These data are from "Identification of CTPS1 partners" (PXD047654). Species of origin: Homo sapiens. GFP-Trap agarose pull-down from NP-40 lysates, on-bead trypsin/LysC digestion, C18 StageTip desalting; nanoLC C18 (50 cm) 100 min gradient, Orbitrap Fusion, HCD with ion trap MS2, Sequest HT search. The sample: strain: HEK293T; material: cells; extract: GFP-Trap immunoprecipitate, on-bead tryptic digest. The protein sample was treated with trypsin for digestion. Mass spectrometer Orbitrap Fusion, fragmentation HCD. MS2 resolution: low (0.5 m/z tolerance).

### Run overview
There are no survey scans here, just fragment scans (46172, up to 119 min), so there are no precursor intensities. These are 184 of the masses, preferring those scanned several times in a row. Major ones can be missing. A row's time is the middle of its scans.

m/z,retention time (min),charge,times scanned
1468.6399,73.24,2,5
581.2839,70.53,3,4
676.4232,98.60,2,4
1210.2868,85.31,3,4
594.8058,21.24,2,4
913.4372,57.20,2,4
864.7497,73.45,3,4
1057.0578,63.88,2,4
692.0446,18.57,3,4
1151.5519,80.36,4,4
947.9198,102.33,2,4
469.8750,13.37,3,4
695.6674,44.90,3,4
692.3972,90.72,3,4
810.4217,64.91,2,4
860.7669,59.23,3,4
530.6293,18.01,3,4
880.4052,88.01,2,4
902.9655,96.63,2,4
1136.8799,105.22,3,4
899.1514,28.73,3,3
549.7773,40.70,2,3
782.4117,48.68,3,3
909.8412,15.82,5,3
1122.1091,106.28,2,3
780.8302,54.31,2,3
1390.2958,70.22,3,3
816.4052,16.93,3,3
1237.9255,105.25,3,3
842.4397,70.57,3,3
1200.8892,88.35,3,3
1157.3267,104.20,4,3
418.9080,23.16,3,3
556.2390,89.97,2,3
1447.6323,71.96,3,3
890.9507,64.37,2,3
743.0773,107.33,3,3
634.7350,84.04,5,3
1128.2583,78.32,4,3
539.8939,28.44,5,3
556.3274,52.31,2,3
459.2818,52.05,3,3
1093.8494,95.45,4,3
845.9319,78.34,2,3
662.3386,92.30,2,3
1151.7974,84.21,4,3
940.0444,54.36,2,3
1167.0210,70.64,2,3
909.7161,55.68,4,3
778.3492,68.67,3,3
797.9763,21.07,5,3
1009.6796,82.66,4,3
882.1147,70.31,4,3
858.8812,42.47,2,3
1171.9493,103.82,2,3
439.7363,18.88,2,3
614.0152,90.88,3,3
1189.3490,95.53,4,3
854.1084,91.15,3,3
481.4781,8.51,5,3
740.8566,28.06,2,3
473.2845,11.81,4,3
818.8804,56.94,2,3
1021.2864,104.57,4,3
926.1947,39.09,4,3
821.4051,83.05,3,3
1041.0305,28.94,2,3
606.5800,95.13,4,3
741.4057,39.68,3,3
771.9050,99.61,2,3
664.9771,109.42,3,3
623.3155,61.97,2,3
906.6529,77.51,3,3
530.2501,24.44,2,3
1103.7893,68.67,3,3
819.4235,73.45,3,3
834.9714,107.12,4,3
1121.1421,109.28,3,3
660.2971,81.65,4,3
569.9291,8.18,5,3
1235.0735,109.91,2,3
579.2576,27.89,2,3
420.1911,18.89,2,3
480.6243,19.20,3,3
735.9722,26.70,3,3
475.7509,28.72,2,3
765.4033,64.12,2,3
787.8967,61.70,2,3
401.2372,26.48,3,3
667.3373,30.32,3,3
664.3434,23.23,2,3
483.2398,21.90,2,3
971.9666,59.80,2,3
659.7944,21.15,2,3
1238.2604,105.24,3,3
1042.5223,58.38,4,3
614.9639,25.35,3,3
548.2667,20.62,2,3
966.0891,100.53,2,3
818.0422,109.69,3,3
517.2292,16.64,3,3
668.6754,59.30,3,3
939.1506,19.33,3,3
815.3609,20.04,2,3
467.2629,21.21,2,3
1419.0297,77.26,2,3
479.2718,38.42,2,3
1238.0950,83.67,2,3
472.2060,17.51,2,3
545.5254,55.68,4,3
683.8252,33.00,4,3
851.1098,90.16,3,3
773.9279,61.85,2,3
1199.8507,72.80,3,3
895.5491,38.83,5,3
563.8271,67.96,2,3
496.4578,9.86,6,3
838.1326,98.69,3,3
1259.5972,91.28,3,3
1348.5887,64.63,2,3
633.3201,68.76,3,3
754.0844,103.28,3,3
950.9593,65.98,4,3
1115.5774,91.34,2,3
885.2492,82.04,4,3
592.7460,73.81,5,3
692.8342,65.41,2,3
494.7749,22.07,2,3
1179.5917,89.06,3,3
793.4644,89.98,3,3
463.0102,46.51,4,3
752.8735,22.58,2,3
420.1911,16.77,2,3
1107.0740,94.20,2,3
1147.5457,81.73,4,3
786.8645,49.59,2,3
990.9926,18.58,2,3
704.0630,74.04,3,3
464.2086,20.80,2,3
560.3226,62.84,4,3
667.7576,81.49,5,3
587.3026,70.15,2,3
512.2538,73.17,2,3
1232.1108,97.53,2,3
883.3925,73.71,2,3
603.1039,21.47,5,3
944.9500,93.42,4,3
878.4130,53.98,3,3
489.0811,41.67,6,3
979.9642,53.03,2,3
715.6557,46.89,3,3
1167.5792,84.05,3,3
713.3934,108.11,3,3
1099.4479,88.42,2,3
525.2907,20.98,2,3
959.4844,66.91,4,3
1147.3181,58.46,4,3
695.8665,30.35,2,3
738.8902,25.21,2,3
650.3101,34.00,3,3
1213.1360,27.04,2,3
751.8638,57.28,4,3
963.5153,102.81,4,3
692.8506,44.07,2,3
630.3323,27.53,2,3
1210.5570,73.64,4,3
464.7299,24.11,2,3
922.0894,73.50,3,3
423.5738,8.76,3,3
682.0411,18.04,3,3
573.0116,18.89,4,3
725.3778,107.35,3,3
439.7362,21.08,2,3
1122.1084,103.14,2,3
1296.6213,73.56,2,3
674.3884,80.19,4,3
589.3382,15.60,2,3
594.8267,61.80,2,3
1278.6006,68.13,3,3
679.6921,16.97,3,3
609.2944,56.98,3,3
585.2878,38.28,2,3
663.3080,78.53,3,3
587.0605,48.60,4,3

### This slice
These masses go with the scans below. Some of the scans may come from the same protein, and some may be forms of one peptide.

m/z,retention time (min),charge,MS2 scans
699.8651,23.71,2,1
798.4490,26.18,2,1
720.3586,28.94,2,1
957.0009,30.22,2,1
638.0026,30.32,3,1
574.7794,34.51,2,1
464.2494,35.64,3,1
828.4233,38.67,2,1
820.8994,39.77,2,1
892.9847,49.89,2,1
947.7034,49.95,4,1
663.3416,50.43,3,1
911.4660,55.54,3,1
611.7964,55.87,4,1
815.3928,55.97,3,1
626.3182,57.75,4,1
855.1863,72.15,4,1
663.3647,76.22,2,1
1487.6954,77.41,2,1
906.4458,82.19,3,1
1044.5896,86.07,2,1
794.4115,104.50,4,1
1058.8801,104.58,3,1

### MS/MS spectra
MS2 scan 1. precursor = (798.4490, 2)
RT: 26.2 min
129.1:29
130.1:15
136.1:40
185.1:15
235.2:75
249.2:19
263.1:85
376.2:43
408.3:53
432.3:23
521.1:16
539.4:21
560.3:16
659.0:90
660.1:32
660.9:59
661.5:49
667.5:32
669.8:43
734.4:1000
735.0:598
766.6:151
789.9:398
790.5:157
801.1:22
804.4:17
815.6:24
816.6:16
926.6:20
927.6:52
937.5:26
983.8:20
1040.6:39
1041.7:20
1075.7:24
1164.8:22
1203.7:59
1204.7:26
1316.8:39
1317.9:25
Marked peaks: [(432.3, "y3"), (560.3, "y4"), (815.6, "y6"), (408.3, "y6^2+"), (667.5, "y10^2+"), (263.1, "b2"), (376.2, "b3"), (539.4, "b4"), (937.5, "b7"), (1164.8, "b9"), (660.9, "b10^2+"), (129.1, "y1-H2O"), (926.6, "y7-H2O"), (927.6, "y7-NH3"), (1040.6, "y8-NH3"), (1203.7, "y9-NH3"), (1316.8, "y10-NH3"), (235.2, "a2"), (789.9, "precursor-H2O^2+"), (816.6, "y6 M+1"), (1041.7, "y8-NH3 M+1"), (1204.7, "y9-NH3 M+1"), (1317.9, "y10-NH3 M+1")]
Shortlist:
* YVIYIERVQREK (almost certain)

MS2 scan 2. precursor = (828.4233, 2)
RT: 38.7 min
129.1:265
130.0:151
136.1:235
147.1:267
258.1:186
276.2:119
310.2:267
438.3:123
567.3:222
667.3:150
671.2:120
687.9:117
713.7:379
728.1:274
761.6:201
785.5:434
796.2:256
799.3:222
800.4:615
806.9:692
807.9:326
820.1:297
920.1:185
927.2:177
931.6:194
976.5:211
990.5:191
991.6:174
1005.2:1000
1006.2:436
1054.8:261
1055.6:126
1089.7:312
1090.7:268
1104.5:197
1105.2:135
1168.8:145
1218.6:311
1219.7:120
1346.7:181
Marked peaks: [(147.1, "y1"), (310.2, "y2"), (438.3, "y3"), (567.3, "y4"), (713.7, "y11^2+"), (990.5, "b8"), (1089.7, "b9"), (1218.6, "b10"), (1346.7, "b11"), (129.1, "y1-H2O"), (136.1, "imm Y"), (1090.7, "b9 M+1"), (1219.7, "b10 M+1")]
Shortlist:
* TETRFNQLVEQYK (almost certain)

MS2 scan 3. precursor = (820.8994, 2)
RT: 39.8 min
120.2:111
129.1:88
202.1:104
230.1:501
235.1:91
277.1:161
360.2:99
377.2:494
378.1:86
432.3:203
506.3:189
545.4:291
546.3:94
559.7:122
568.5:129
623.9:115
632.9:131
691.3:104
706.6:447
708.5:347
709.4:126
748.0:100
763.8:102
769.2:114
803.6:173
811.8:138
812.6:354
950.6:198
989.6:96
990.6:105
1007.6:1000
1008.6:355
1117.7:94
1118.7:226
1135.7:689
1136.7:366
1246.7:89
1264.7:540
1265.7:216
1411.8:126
Marked peaks: [(432.3, "y3"), (545.4, "y4"), (708.5, "y5"), (950.6, "y7"), (1007.6, "y8"), (1135.7, "y9"), (568.5, "y9^2+"), (1264.7, "y10"), (632.9, "y10^2+"), (1411.8, "y11"), (706.6, "y11^2+"), (763.8, "y12^2+"), (230.1, "b2"), (377.2, "b3"), (506.3, "b4"), (691.3, "b6"), (748.0, "b12^2+"), (129.1, "y1-H2O"), (803.6, "y6-H2O"), (989.6, "y8-H2O"), (990.6, "y8-NH3"), (1117.7, "y9-H2O"), (1118.7, "y9-NH3"), (1246.7, "y10-H2O"), (623.9, "y10-H2O^2+"), (360.2, "b3-NH3"), (202.1, "a2"), (811.8, "precursor-H2O^2+"), (120.2, "imm F"), (378.1, "b3 M+1"), (546.3, "y4 M+1"), (709.4, "y5 M+1"), (1008.6, "y8 M+1"), (1136.7, "y9 M+1"), (1265.7, "y10 M+1")]
Shortlist:
* NDFEQGELYLREK (almost certain)

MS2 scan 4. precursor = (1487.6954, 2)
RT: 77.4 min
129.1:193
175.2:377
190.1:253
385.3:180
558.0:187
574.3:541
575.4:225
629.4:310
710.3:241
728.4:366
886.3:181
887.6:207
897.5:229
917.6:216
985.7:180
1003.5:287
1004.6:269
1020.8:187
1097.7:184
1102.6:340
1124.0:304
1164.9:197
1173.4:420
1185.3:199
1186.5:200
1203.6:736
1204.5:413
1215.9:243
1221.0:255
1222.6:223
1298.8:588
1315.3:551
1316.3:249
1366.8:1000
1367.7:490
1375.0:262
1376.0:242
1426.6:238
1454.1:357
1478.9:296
Marked peaks: [(175.2, "y1"), (574.3, "y4"), (1203.6, "y10"), (1366.8, "y11"), (1124.0, "y18^2+"), (1173.4, "y19^2+"), (385.3, "b4"), (629.4, "b6"), (728.4, "b7"), (1003.5, "b9"), (1102.6, "b10"), (1186.5, "y10-NH3"), (710.3, "b7-H2O"), (985.7, "b9-H2O"), (1478.9, "precursor-H2O^2+"), (575.4, "y4 M+1"), (1204.5, "y10 M+1"), (1367.7, "y11 M+1")]
Shortlist:
* GLDVEDVKFVIN[+0.9840]YDYPNSSEDYVHR (about even)
* GLDVEDVKFVINYDYPN[+0.9840]SSEDYVHR (less likely)
* GLDVEDVKFVINYDYPNSSEDYVHR selected as M+1 (less likely)

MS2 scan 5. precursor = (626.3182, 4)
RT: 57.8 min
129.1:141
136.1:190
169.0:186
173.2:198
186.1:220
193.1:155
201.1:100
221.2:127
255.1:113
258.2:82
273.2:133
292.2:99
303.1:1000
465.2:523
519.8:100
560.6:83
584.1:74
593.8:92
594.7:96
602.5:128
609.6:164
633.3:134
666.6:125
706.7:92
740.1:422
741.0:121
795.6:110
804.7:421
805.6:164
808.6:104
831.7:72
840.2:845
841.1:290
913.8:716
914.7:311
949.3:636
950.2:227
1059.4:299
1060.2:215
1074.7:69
Marked peaks: [(808.6, "y7"), (1074.7, "y9"), (602.5, "y10^2+"), (666.6, "y11^2+"), (740.1, "y12^2+"), (804.7, "y13^2+"), (840.2, "y14^2+"), (560.6, "y14^3+"), (913.8, "y15^2+"), (609.6, "y15^3+"), (949.3, "y16^2+"), (633.3, "y16^3+"), (1059.4, "y18^2+"), (186.1, "b2"), (273.2, "b3"), (795.6, "y13-H2O^2+"), (831.7, "y14-NH3^2+"), (169.0, "b2-NH3"), (255.1, "b3-H2O"), (136.1, "imm Y")]
Shortlist:
* GQSLGYAFAEFQEHEHALKALR (almost certain)

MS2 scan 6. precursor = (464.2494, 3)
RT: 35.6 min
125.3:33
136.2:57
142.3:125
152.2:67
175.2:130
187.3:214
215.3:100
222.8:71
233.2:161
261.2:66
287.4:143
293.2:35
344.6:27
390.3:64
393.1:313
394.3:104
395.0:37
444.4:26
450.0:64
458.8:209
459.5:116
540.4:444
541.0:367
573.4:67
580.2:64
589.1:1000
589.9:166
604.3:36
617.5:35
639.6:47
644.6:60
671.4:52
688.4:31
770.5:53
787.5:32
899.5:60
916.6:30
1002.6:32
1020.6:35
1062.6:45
Marked peaks: [(175.2, "y1"), (444.4, "y3"), (222.8, "y3^2+"), (573.4, "y4"), (287.4, "y4^2+"), (688.4, "y5"), (787.5, "y6"), (916.6, "y7"), (458.8, "y7^2+"), (540.4, "y8^2+"), (589.1, "y9^2+"), (393.1, "y9^3+"), (639.6, "y10^2+"), (215.3, "b2"), (604.3, "b5"), (671.4, "y5-NH3"), (770.5, "y6-NH3"), (899.5, "y7-NH3"), (1062.6, "y8-NH3"), (187.3, "a2"), (136.2, "imm Y")]
Shortlist:
* LTPYEVDELRR (almost certain)

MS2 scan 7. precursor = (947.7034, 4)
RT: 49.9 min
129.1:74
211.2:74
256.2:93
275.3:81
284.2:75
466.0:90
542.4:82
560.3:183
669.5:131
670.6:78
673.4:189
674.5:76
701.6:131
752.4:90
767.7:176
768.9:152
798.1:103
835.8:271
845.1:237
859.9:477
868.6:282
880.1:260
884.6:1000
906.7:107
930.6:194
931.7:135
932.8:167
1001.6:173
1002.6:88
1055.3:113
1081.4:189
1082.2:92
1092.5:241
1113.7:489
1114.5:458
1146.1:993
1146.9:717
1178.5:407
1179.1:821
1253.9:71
Marked peaks: [(284.2, "y2"), (669.5, "y7"), (930.6, "y9"), (466.0, "y9^2+"), (1001.6, "y10"), (1146.1, "y31^3+"), (1178.5, "y32^3+"), (256.2, "b3"), (129.1, "y1-H2O"), (931.7, "y9 M+1"), (1002.6, "y10 M+1")]
Shortlist:
* AAIPPPVYEEQDRPRS[+79.9663]PTGPSNSFLANM[+15.9949]GGTVAHK (about even)
* AAIPPPVYEEQDRPRSPTGPS[+79.9663]NSFLANM[+15.9949]GGTVAHK (less likely)
* AAIPPPVYEEQDRPRSPTGPSNS[+79.9663]FLANM[+15.9949]GGTVAHK (less likely)
* AAIPPPVY[+79.9663]EEQDRPRSPTGPSNSFLANM[+15.9949]GGTVAHK (less likely)

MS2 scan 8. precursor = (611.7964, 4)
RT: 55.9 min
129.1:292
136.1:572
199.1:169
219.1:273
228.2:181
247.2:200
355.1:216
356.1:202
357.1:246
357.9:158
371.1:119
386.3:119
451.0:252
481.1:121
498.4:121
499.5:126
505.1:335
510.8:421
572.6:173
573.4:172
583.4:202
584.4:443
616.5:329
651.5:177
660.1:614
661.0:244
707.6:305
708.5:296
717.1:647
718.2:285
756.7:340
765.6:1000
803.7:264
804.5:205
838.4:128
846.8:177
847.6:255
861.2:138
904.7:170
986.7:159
Marked peaks: [(451.0, "y7^2+"), (616.5, "y10^2+"), (660.1, "y11^2+"), (717.1, "y12^2+"), (765.6, "y13^2+"), (510.8, "y13^3+"), (846.8, "y14^2+"), (904.7, "y15^2+"), (247.2, "b2"), (219.1, "a2"), (136.1, "imm Y")]
Shortlist:
* FVINYDYPNSSEDYVHRIGR (highly likely)

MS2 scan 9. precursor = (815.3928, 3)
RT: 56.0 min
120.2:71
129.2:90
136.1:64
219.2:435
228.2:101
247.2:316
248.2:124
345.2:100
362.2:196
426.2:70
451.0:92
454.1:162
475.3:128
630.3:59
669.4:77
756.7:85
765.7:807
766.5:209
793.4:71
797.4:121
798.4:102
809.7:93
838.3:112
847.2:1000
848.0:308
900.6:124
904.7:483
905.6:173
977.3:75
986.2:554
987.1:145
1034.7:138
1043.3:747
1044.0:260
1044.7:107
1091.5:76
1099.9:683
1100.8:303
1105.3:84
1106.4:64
The same neutral mass as scan 8, at another charge and at about the same time. The peaks in common include that scan's b2, y7^2+, y13^2+, y14^2+ and y15^2+.
Marked peaks: [(345.2, "y3"), (900.6, "y7"), (451.0, "y7^2+"), (765.7, "y13^2+"), (847.2, "y14^2+"), (904.7, "y15^2+"), (986.2, "y16^2+"), (1043.3, "y17^2+"), (1099.9, "y18^2+"), (247.2, "b2"), (219.2, "a2"), (809.7, "precursor-H2O^3+"), (136.1, "imm Y")]
Shortlist:
* FVINYDYPNSSEDYVHRIGR (highly likely)

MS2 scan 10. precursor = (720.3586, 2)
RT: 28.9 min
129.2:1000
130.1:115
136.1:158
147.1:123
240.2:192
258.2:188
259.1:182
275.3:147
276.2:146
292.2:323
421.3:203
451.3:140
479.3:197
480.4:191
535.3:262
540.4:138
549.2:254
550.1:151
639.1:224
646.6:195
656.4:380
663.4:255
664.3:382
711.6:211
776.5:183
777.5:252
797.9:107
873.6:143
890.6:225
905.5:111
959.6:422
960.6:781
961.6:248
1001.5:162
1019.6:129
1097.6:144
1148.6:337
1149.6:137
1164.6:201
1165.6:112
Marked peaks: [(276.2, "y2"), (535.3, "y4"), (664.3, "y5"), (777.5, "y6"), (890.6, "y7"), (1019.6, "y8"), (1148.6, "y9"), (639.1, "y10^2+"), (292.2, "b2"), (421.3, "b3"), (663.4, "b5"), (776.5, "b6"), (905.5, "b7"), (1164.6, "b9"), (258.2, "y2-H2O"), (873.6, "y7-NH3"), (1001.5, "y8-H2O"), (275.3, "b2-NH3"), (711.6, "precursor-H2O^2+"), (1149.6, "y9 M+1"), (1165.6, "b9 M+1")]
Shortlist:
* YKEELIEKMQE (almost certain)

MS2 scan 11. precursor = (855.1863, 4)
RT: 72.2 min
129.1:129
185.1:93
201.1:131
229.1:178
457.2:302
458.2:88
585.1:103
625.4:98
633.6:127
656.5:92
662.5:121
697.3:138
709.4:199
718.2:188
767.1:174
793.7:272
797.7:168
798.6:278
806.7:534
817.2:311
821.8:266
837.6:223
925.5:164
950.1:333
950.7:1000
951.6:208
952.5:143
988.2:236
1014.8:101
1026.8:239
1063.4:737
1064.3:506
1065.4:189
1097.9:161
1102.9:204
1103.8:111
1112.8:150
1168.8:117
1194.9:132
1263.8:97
Marked peaks: [(662.5, "y6"), (950.1, "y16^2+"), (1063.4, "y18^2+"), (709.4, "y18^3+"), (1112.8, "y19^2+"), (988.2, "y25^3+"), (229.1, "b2"), (457.2, "b4"), (201.1, "a2"), (1014.8, "y17^2+ or b26^3+"), (458.2, "b4 M+1")]
Shortlist:
* LDLDIPVQHYVPEFPEKEYEGEKVSVTTR (highly likely)

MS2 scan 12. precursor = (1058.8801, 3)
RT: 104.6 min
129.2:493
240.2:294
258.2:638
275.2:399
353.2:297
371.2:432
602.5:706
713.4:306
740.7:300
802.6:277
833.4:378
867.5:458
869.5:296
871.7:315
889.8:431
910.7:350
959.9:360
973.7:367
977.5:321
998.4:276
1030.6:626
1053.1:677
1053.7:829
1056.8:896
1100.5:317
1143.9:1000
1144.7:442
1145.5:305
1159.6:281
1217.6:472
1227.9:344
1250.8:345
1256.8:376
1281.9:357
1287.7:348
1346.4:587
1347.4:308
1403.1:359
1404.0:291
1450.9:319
Marked peaks: [(275.2, "y2"), (602.5, "y5"), (867.5, "y7"), (1030.6, "y8"), (1256.8, "y10"), (871.7, "y15^2+"), (1100.5, "y19^2+"), (1217.6, "y21^2+"), (1281.9, "y22^2+"), (1346.4, "y23^2+"), (1403.1, "y24^2+"), (973.7, "y25^3+"), (258.2, "b2"), (371.2, "b3"), (802.6, "b14^2+"), (910.7, "b16^2+"), (959.9, "b17^2+"), (1450.9, "b25^2+"), (129.2, "y1-H2O"), (240.2, "b2-H2O"), (353.2, "b3-H2O"), (1143.9, "y20^2+ or y9"), (1053.1, "precursor-H2O^3+")]
Shortlist:
* EQILEEFSKVTEGLTDVILYHQPDDKK (almost certain)

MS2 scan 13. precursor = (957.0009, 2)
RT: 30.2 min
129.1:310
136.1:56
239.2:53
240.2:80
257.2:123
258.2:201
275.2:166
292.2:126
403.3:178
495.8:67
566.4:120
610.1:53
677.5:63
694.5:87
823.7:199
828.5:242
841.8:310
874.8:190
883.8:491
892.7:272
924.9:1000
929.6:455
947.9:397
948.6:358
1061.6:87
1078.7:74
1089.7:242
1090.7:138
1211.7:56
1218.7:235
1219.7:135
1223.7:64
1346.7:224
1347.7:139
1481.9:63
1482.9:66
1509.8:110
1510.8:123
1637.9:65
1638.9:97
Marked peaks: [(275.2, "y2"), (403.3, "y3"), (566.4, "y4"), (694.5, "y5"), (841.8, "y13^2+"), (495.8, "b8^2+"), (1089.7, "b9"), (1218.7, "b10"), (610.1, "b10^2+"), (1346.7, "b11"), (1509.8, "b12"), (1637.9, "b13"), (883.8, "b14^2+"), (129.1, "y1-H2O"), (257.2, "y2-H2O"), (258.2, "y2-NH3"), (677.5, "y5-NH3"), (1061.6, "a9"), (1481.9, "a12"), (947.9, "precursor-H2O^2+"), (136.1, "imm Y"), (1090.7, "b9 M+1"), (1219.7, "b10 M+1"), (1347.7, "b11 M+1"), (1510.8, "b12 M+1")]
Shortlist:
* TETRFNQLVEQYKQK selected as M+1 (almost certain)

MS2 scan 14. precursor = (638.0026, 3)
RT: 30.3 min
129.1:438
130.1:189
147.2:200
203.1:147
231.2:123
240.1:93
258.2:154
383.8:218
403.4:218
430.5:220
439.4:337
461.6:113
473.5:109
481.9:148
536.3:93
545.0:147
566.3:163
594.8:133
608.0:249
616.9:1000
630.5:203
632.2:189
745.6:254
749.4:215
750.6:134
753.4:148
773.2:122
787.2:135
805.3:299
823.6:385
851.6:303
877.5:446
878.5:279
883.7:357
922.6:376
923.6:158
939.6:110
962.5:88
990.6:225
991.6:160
Against scan 2, the neutral mass is about 256.15 Da heavier. The peaks in common include that scan's b8 and y1. Shifted by that mass: that scan's y2 to 566.3 (y4 here), y4 to 823.6 (y6 here).
Marked peaks: [(147.2, "y1"), (403.4, "y3"), (566.3, "y4"), (823.6, "y6"), (922.6, "y7"), (231.2, "b2"), (749.4, "b6"), (877.5, "b7"), (439.4, "b7^2+"), (990.6, "b8"), (883.7, "b14^2+"), (129.1, "y1-H2O"), (258.2, "y2-NH3"), (630.5, "y10-H2O^2+"), (536.3, "b9-H2O^2+"), (203.1, "a2"), (632.2, "precursor-H2O^3+"), (750.6, "b6 M+1"), (878.5, "b7 M+1"), (923.6, "y7 M+1"), (991.6, "b8 M+1")]
Shortlist:
* TETRFNQLVEQYKQK (almost certain)

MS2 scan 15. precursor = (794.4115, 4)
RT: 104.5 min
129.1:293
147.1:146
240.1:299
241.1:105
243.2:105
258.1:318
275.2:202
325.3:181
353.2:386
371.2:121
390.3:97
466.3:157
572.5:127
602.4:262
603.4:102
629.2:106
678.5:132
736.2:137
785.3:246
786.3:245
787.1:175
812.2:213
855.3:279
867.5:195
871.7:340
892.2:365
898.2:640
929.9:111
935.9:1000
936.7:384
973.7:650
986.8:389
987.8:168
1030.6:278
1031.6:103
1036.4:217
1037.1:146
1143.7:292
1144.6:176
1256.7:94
The same neutral mass as scan 12, at another charge and at about the same time. The peaks in common include scan 12's b2, b3, y2, y5, y7, y8, y10 and y15^2+.
Marked peaks: [(147.1, "y1"), (275.2, "y2"), (390.3, "y3"), (602.4, "y5"), (867.5, "y7"), (1030.6, "y8"), (572.5, "y9^2+"), (1256.7, "y10"), (629.2, "y10^2+"), (678.5, "y11^2+"), (736.2, "y12^2+"), (871.7, "y15^2+"), (986.8, "y17^2+"), (1036.4, "y18^2+"), (812.2, "y21^3+"), (898.2, "y23^3+"), (258.1, "b2"), (371.2, "b3"), (129.1, "y1-H2O"), (240.1, "b2-H2O"), (353.2, "b3-H2O"), (466.3, "b4-H2O"), (935.9, "y16^2+ or y24^3+"), (1143.7, "y9 or y20^2+"), (603.4, "y5 M+1"), (1031.6, "y8 M+1")]
Shortlist:
* EQILEEFSKVTEGLTDVILYHQPDDKK (almost certain)

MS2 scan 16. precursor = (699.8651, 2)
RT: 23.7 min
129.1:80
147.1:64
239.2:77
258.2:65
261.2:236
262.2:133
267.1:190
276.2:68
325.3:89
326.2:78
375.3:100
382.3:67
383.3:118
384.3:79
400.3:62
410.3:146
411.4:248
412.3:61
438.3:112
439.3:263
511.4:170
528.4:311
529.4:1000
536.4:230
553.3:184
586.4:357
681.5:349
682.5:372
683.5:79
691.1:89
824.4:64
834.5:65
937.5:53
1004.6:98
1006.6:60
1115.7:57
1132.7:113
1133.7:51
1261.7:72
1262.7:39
Marked peaks: [(147.1, "y1"), (276.2, "y2"), (375.3, "y3"), (834.5, "y8"), (1004.6, "y10"), (1132.7, "y11"), (1261.7, "y12"), (267.1, "b2"), (824.4, "b8"), (937.5, "b9"), (129.1, "y1-H2O"), (258.2, "y2-H2O"), (1115.7, "y11-NH3"), (1006.6, "b10-H2O"), (553.3, "b11-H2O^2+"), (239.2, "a2"), (691.1, "precursor-H2O^2+"), (1133.7, "y11 M+1"), (1262.7, "y12 M+1")]
Shortlist:
* HEQGLSTALSVEK (almost certain)

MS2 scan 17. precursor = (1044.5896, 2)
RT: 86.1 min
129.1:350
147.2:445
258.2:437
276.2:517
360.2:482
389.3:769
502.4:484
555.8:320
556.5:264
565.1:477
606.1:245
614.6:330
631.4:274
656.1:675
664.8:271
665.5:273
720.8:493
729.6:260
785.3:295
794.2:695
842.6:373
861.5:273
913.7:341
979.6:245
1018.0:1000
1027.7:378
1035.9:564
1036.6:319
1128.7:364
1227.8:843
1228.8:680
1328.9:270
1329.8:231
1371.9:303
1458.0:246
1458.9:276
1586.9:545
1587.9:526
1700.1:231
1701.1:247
Marked peaks: [(147.2, "y1"), (276.2, "y2"), (389.3, "y3"), (502.4, "y4"), (631.4, "y5"), (861.5, "y7"), (360.2, "b3"), (729.6, "b6"), (842.6, "b7"), (913.7, "b8"), (1027.7, "b9"), (1128.7, "b10"), (565.1, "b10^2+"), (1227.8, "b11"), (614.6, "b11^2+"), (1328.9, "b12"), (1458.0, "b13"), (1586.9, "b14"), (794.2, "b14^2+"), (1700.1, "b15"), (129.1, "y1-H2O"), (258.2, "y2-H2O"), (1035.9, "precursor-H2O^2+"), (1228.8, "b11 M+1"), (1329.8, "b12 M+1"), (1458.9, "b13 M+1"), (1587.9, "b14 M+1"), (1701.1, "b15 M+1")]
Shortlist:
* VLFVRNLANTVTEEILEK (almost certain)

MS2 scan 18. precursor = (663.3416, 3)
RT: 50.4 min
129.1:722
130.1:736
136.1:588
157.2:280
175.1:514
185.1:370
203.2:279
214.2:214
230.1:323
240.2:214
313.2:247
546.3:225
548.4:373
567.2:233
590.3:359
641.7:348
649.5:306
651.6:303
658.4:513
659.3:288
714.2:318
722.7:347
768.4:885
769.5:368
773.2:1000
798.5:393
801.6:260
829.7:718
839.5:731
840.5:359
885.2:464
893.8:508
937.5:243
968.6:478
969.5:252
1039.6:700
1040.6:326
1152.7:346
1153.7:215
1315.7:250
Marked peaks: [(548.4, "y5"), (768.4, "y7"), (839.5, "y8"), (968.6, "y9"), (1039.6, "y10"), (1152.7, "y11"), (1315.7, "y12"), (658.4, "y12^2+"), (722.7, "y13^2+"), (773.2, "y14^2+"), (829.7, "y15^2+"), (893.8, "y16^2+"), (203.2, "b2"), (129.1, "y1-H2O"), (313.2, "b3-H2O"), (175.1, "a2"), (136.1, "imm Y"), (769.5, "y7 M+1"), (840.5, "y8 M+1"), (969.5, "y9 M+1"), (1040.6, "y10 M+1"), (1153.7, "y11 M+1")]
Shortlist:
* TTQITQYLAEAGYTSRGK (almost certain)

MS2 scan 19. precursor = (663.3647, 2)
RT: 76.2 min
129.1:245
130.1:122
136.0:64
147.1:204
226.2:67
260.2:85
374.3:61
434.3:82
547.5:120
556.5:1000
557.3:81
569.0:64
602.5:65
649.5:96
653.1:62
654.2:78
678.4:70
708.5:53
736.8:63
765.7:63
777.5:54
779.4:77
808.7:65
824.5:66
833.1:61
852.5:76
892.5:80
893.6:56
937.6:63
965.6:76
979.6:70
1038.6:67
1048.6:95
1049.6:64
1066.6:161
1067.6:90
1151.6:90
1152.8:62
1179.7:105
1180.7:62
Marked peaks: [(147.1, "y1"), (260.2, "y2"), (434.3, "y4"), (556.5, "y9^2+"), (779.4, "b6"), (892.5, "b7"), (979.6, "b8"), (1066.6, "b9"), (1179.7, "b10"), (129.1, "y1-H2O"), (1048.6, "b9-H2O"), (1038.6, "a9"), (1151.6, "a10"), (547.5, "y5 or y9-H2O^2+"), (893.6, "b7 M+1"), (1067.6, "b9 M+1"), (1180.7, "b10 M+1")]
Shortlist:
* VDFRNFLSSLK (almost certain)

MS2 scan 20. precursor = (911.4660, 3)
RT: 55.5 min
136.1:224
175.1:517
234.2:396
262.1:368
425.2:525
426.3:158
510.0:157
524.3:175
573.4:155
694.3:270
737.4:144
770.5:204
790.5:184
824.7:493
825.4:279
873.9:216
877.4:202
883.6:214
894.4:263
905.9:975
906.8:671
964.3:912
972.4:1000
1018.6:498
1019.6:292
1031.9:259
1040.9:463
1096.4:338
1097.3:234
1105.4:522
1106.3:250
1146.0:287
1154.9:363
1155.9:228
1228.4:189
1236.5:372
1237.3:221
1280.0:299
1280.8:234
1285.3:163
Marked peaks: [(175.1, "y1"), (573.4, "y4"), (972.4, "y16^2+"), (1040.9, "y17^2+"), (694.3, "y17^3+"), (1105.4, "y18^2+"), (737.4, "y18^3+"), (1154.9, "y19^2+"), (1236.5, "y20^2+"), (824.7, "y20^3+"), (262.1, "b2"), (425.2, "b3"), (524.3, "b4"), (790.5, "b6"), (1280.0, "b21^2+"), (234.2, "a2"), (136.1, "imm Y"), (426.3, "b3 M+1")]
Shortlist:
* NFYVEHPEVARLTPYEVDELRR (highly likely)

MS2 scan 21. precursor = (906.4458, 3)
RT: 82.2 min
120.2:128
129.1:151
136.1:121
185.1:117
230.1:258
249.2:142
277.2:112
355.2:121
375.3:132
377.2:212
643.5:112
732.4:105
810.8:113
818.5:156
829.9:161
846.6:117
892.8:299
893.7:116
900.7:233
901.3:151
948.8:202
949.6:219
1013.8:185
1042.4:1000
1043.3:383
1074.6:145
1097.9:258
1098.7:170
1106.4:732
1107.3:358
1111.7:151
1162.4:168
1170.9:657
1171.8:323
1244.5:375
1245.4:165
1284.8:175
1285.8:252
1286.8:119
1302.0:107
Marked peaks: [(375.3, "y3"), (818.5, "y7"), (892.8, "y14^2+"), (1013.8, "y16^2+"), (1042.4, "y17^2+"), (1106.4, "y18^2+"), (1170.9, "y19^2+"), (1244.5, "y20^2+"), (829.9, "y20^3+"), (1302.0, "y21^2+"), (230.1, "b2"), (377.2, "b3"), (810.8, "y13^2+ or b20^3+"), (120.2, "imm F"), (136.1, "imm Y")]
Shortlist:
* NDFEQGELYLREKFENSIESLR selected as M+1 (almost certain)

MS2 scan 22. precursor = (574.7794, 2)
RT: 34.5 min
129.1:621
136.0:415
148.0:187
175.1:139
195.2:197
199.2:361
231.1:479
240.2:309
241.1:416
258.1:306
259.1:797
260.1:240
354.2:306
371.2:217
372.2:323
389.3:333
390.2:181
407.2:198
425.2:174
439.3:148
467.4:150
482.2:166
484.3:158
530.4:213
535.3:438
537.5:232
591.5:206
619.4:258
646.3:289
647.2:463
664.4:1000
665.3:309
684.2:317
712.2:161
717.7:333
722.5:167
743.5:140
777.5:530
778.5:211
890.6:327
Against scan 10, this peptide measures about 291.16 Da lighter. The peaks in common include that scan's y4, y5, y6 and y7. Moved by the same mass: scan 10's b5 to 372.2 (b3 here).
Marked peaks: [(148.0, "y1"), (407.2, "y3"), (535.3, "y4"), (664.4, "y5"), (777.5, "y6"), (389.3, "y6^2+"), (890.6, "y7"), (259.1, "b2"), (372.2, "b3"), (646.3, "y5-H2O"), (241.1, "b2-H2O"), (354.2, "b3-H2O"), (231.1, "a2"), (665.3, "y5 M+1"), (778.5, "y6 M+1")]
Shortlist:
* EELIEKMQE (almost certain)

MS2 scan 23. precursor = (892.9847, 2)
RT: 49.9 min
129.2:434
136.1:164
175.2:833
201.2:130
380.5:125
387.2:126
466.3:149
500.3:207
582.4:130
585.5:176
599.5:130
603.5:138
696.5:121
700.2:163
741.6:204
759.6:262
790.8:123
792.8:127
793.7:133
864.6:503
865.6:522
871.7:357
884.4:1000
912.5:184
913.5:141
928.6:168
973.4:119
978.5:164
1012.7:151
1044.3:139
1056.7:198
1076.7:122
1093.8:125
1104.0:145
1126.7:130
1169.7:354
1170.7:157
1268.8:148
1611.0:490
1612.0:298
Marked peaks: [(175.2, "y1"), (603.5, "y5"), (759.6, "y6"), (700.2, "y12^2+"), (387.2, "b4"), (500.3, "b5"), (599.5, "b6"), (1611.0, "b15"), (741.6, "y6-H2O"), (928.6, "y8-NH3"), (1056.7, "y9-NH3"), (1169.7, "y10-NH3"), (1268.8, "y11-NH3"), (582.4, "b6-NH3"), (884.4, "precursor-H2O^2+"), (1170.7, "y10-NH3 M+1"), (1612.0, "b15 M+1")]
Shortlist:
* ANSNLVLQADRSLIDR (highly likely)

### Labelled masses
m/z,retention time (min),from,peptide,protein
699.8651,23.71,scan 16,HEQGLSTALSVEK,RBM17
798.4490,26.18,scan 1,YVIYIERVQREK,RPL26L1 (or a close relative)
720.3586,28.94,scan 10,YKEELIEKMQE,RPL26L1
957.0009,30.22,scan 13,TETRFNQLVEQYKQK selected as M+1,RBM28
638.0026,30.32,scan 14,TETRFNQLVEQYKQK,RBM28
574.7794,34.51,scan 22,EELIEKMQE,RPL26L1
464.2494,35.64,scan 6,LTPYEVDELRR,DDX17
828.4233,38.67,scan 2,TETRFNQLVEQYK,RBM28
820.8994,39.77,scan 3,NDFEQGELYLREK,LACTB
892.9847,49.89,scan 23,ANSNLVLQADRSLIDR,SNRNP200
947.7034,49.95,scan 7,AAIPPPVYEEQDRPRS[+79.9663]PTGPSNSFLANM[+15.9949]GGTVAHK (only a guess),"RBM17, if the peptide is right"
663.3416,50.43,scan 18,TTQITQYLAEAGYTSRGK,DHX8
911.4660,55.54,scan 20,NFYVEHPEVARLTPYEVDELRR,DDX17
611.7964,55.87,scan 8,FVINYDYPNSSEDYVHRIGR,DDX17
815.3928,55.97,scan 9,FVINYDYPNSSEDYVHRIGR,DDX17
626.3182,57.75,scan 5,GQSLGYAFAEFQEHEHALKALR,RBM28
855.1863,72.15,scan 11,LDLDIPVQHYVPEFPEKEYEGEKVSVTTR,LACTB
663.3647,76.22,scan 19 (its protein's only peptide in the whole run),VDFRNFLSSLK,C18orf21 (rests on one peptide)
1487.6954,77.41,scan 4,GLDVEDVKFVIN[+0.9840]YDYPNSSEDYVHR (only a guess),"DDX17, if the peptide is right"
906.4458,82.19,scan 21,NDFEQGELYLREKFENSIESLR selected as M+1,LACTB
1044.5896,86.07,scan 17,VLFVRNLANTVTEEILEK,SYNCRIP
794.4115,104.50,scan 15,EQILEEFSKVTEGLTDVILYHQPDDKK,SYNCRIP
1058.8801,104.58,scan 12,EQILEEFSKVTEGLTDVILYHQPDDKK,SYNCRIP

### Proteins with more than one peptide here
- Scans 1, 10 and 22: 3 peptides of Ribosomal protein uL24-like (RPL26L1, Q9UNX3). These scans cover residues 78-89 and 135-145 of its 145 residues. 1 of the peptides could also come from a close relative.
- Scans 2, 5, 13 and 14: 3 peptides of RNA-binding protein 28 (RBM28, Q9NW13). These scans cover residues 537-558 and 726-740 of its 759 residues.
- Scans 3, 11 and 21: 3 peptides of Serine beta-lactamase-like protein LACTB, mitochondrial (LACTB, P83111). These scans cover residues 183-211 and 285-306 of its 547 residues.
- Scans 6, 8, 9 and 20: 3 peptides of Probable ATP-dependent RNA helicase DDX17 (DDX17, Q92841). These scans cover residues 133-154 and 489-508 of its 729 residues. Scan 4 may belong here too.
- Scans 12, 15 and 17: 2 peptides of Heterogeneous nuclear ribonucleoprotein Q (SYNCRIP, O60506). These scans cover residues 257-283 and 339-356 of its 623 residues.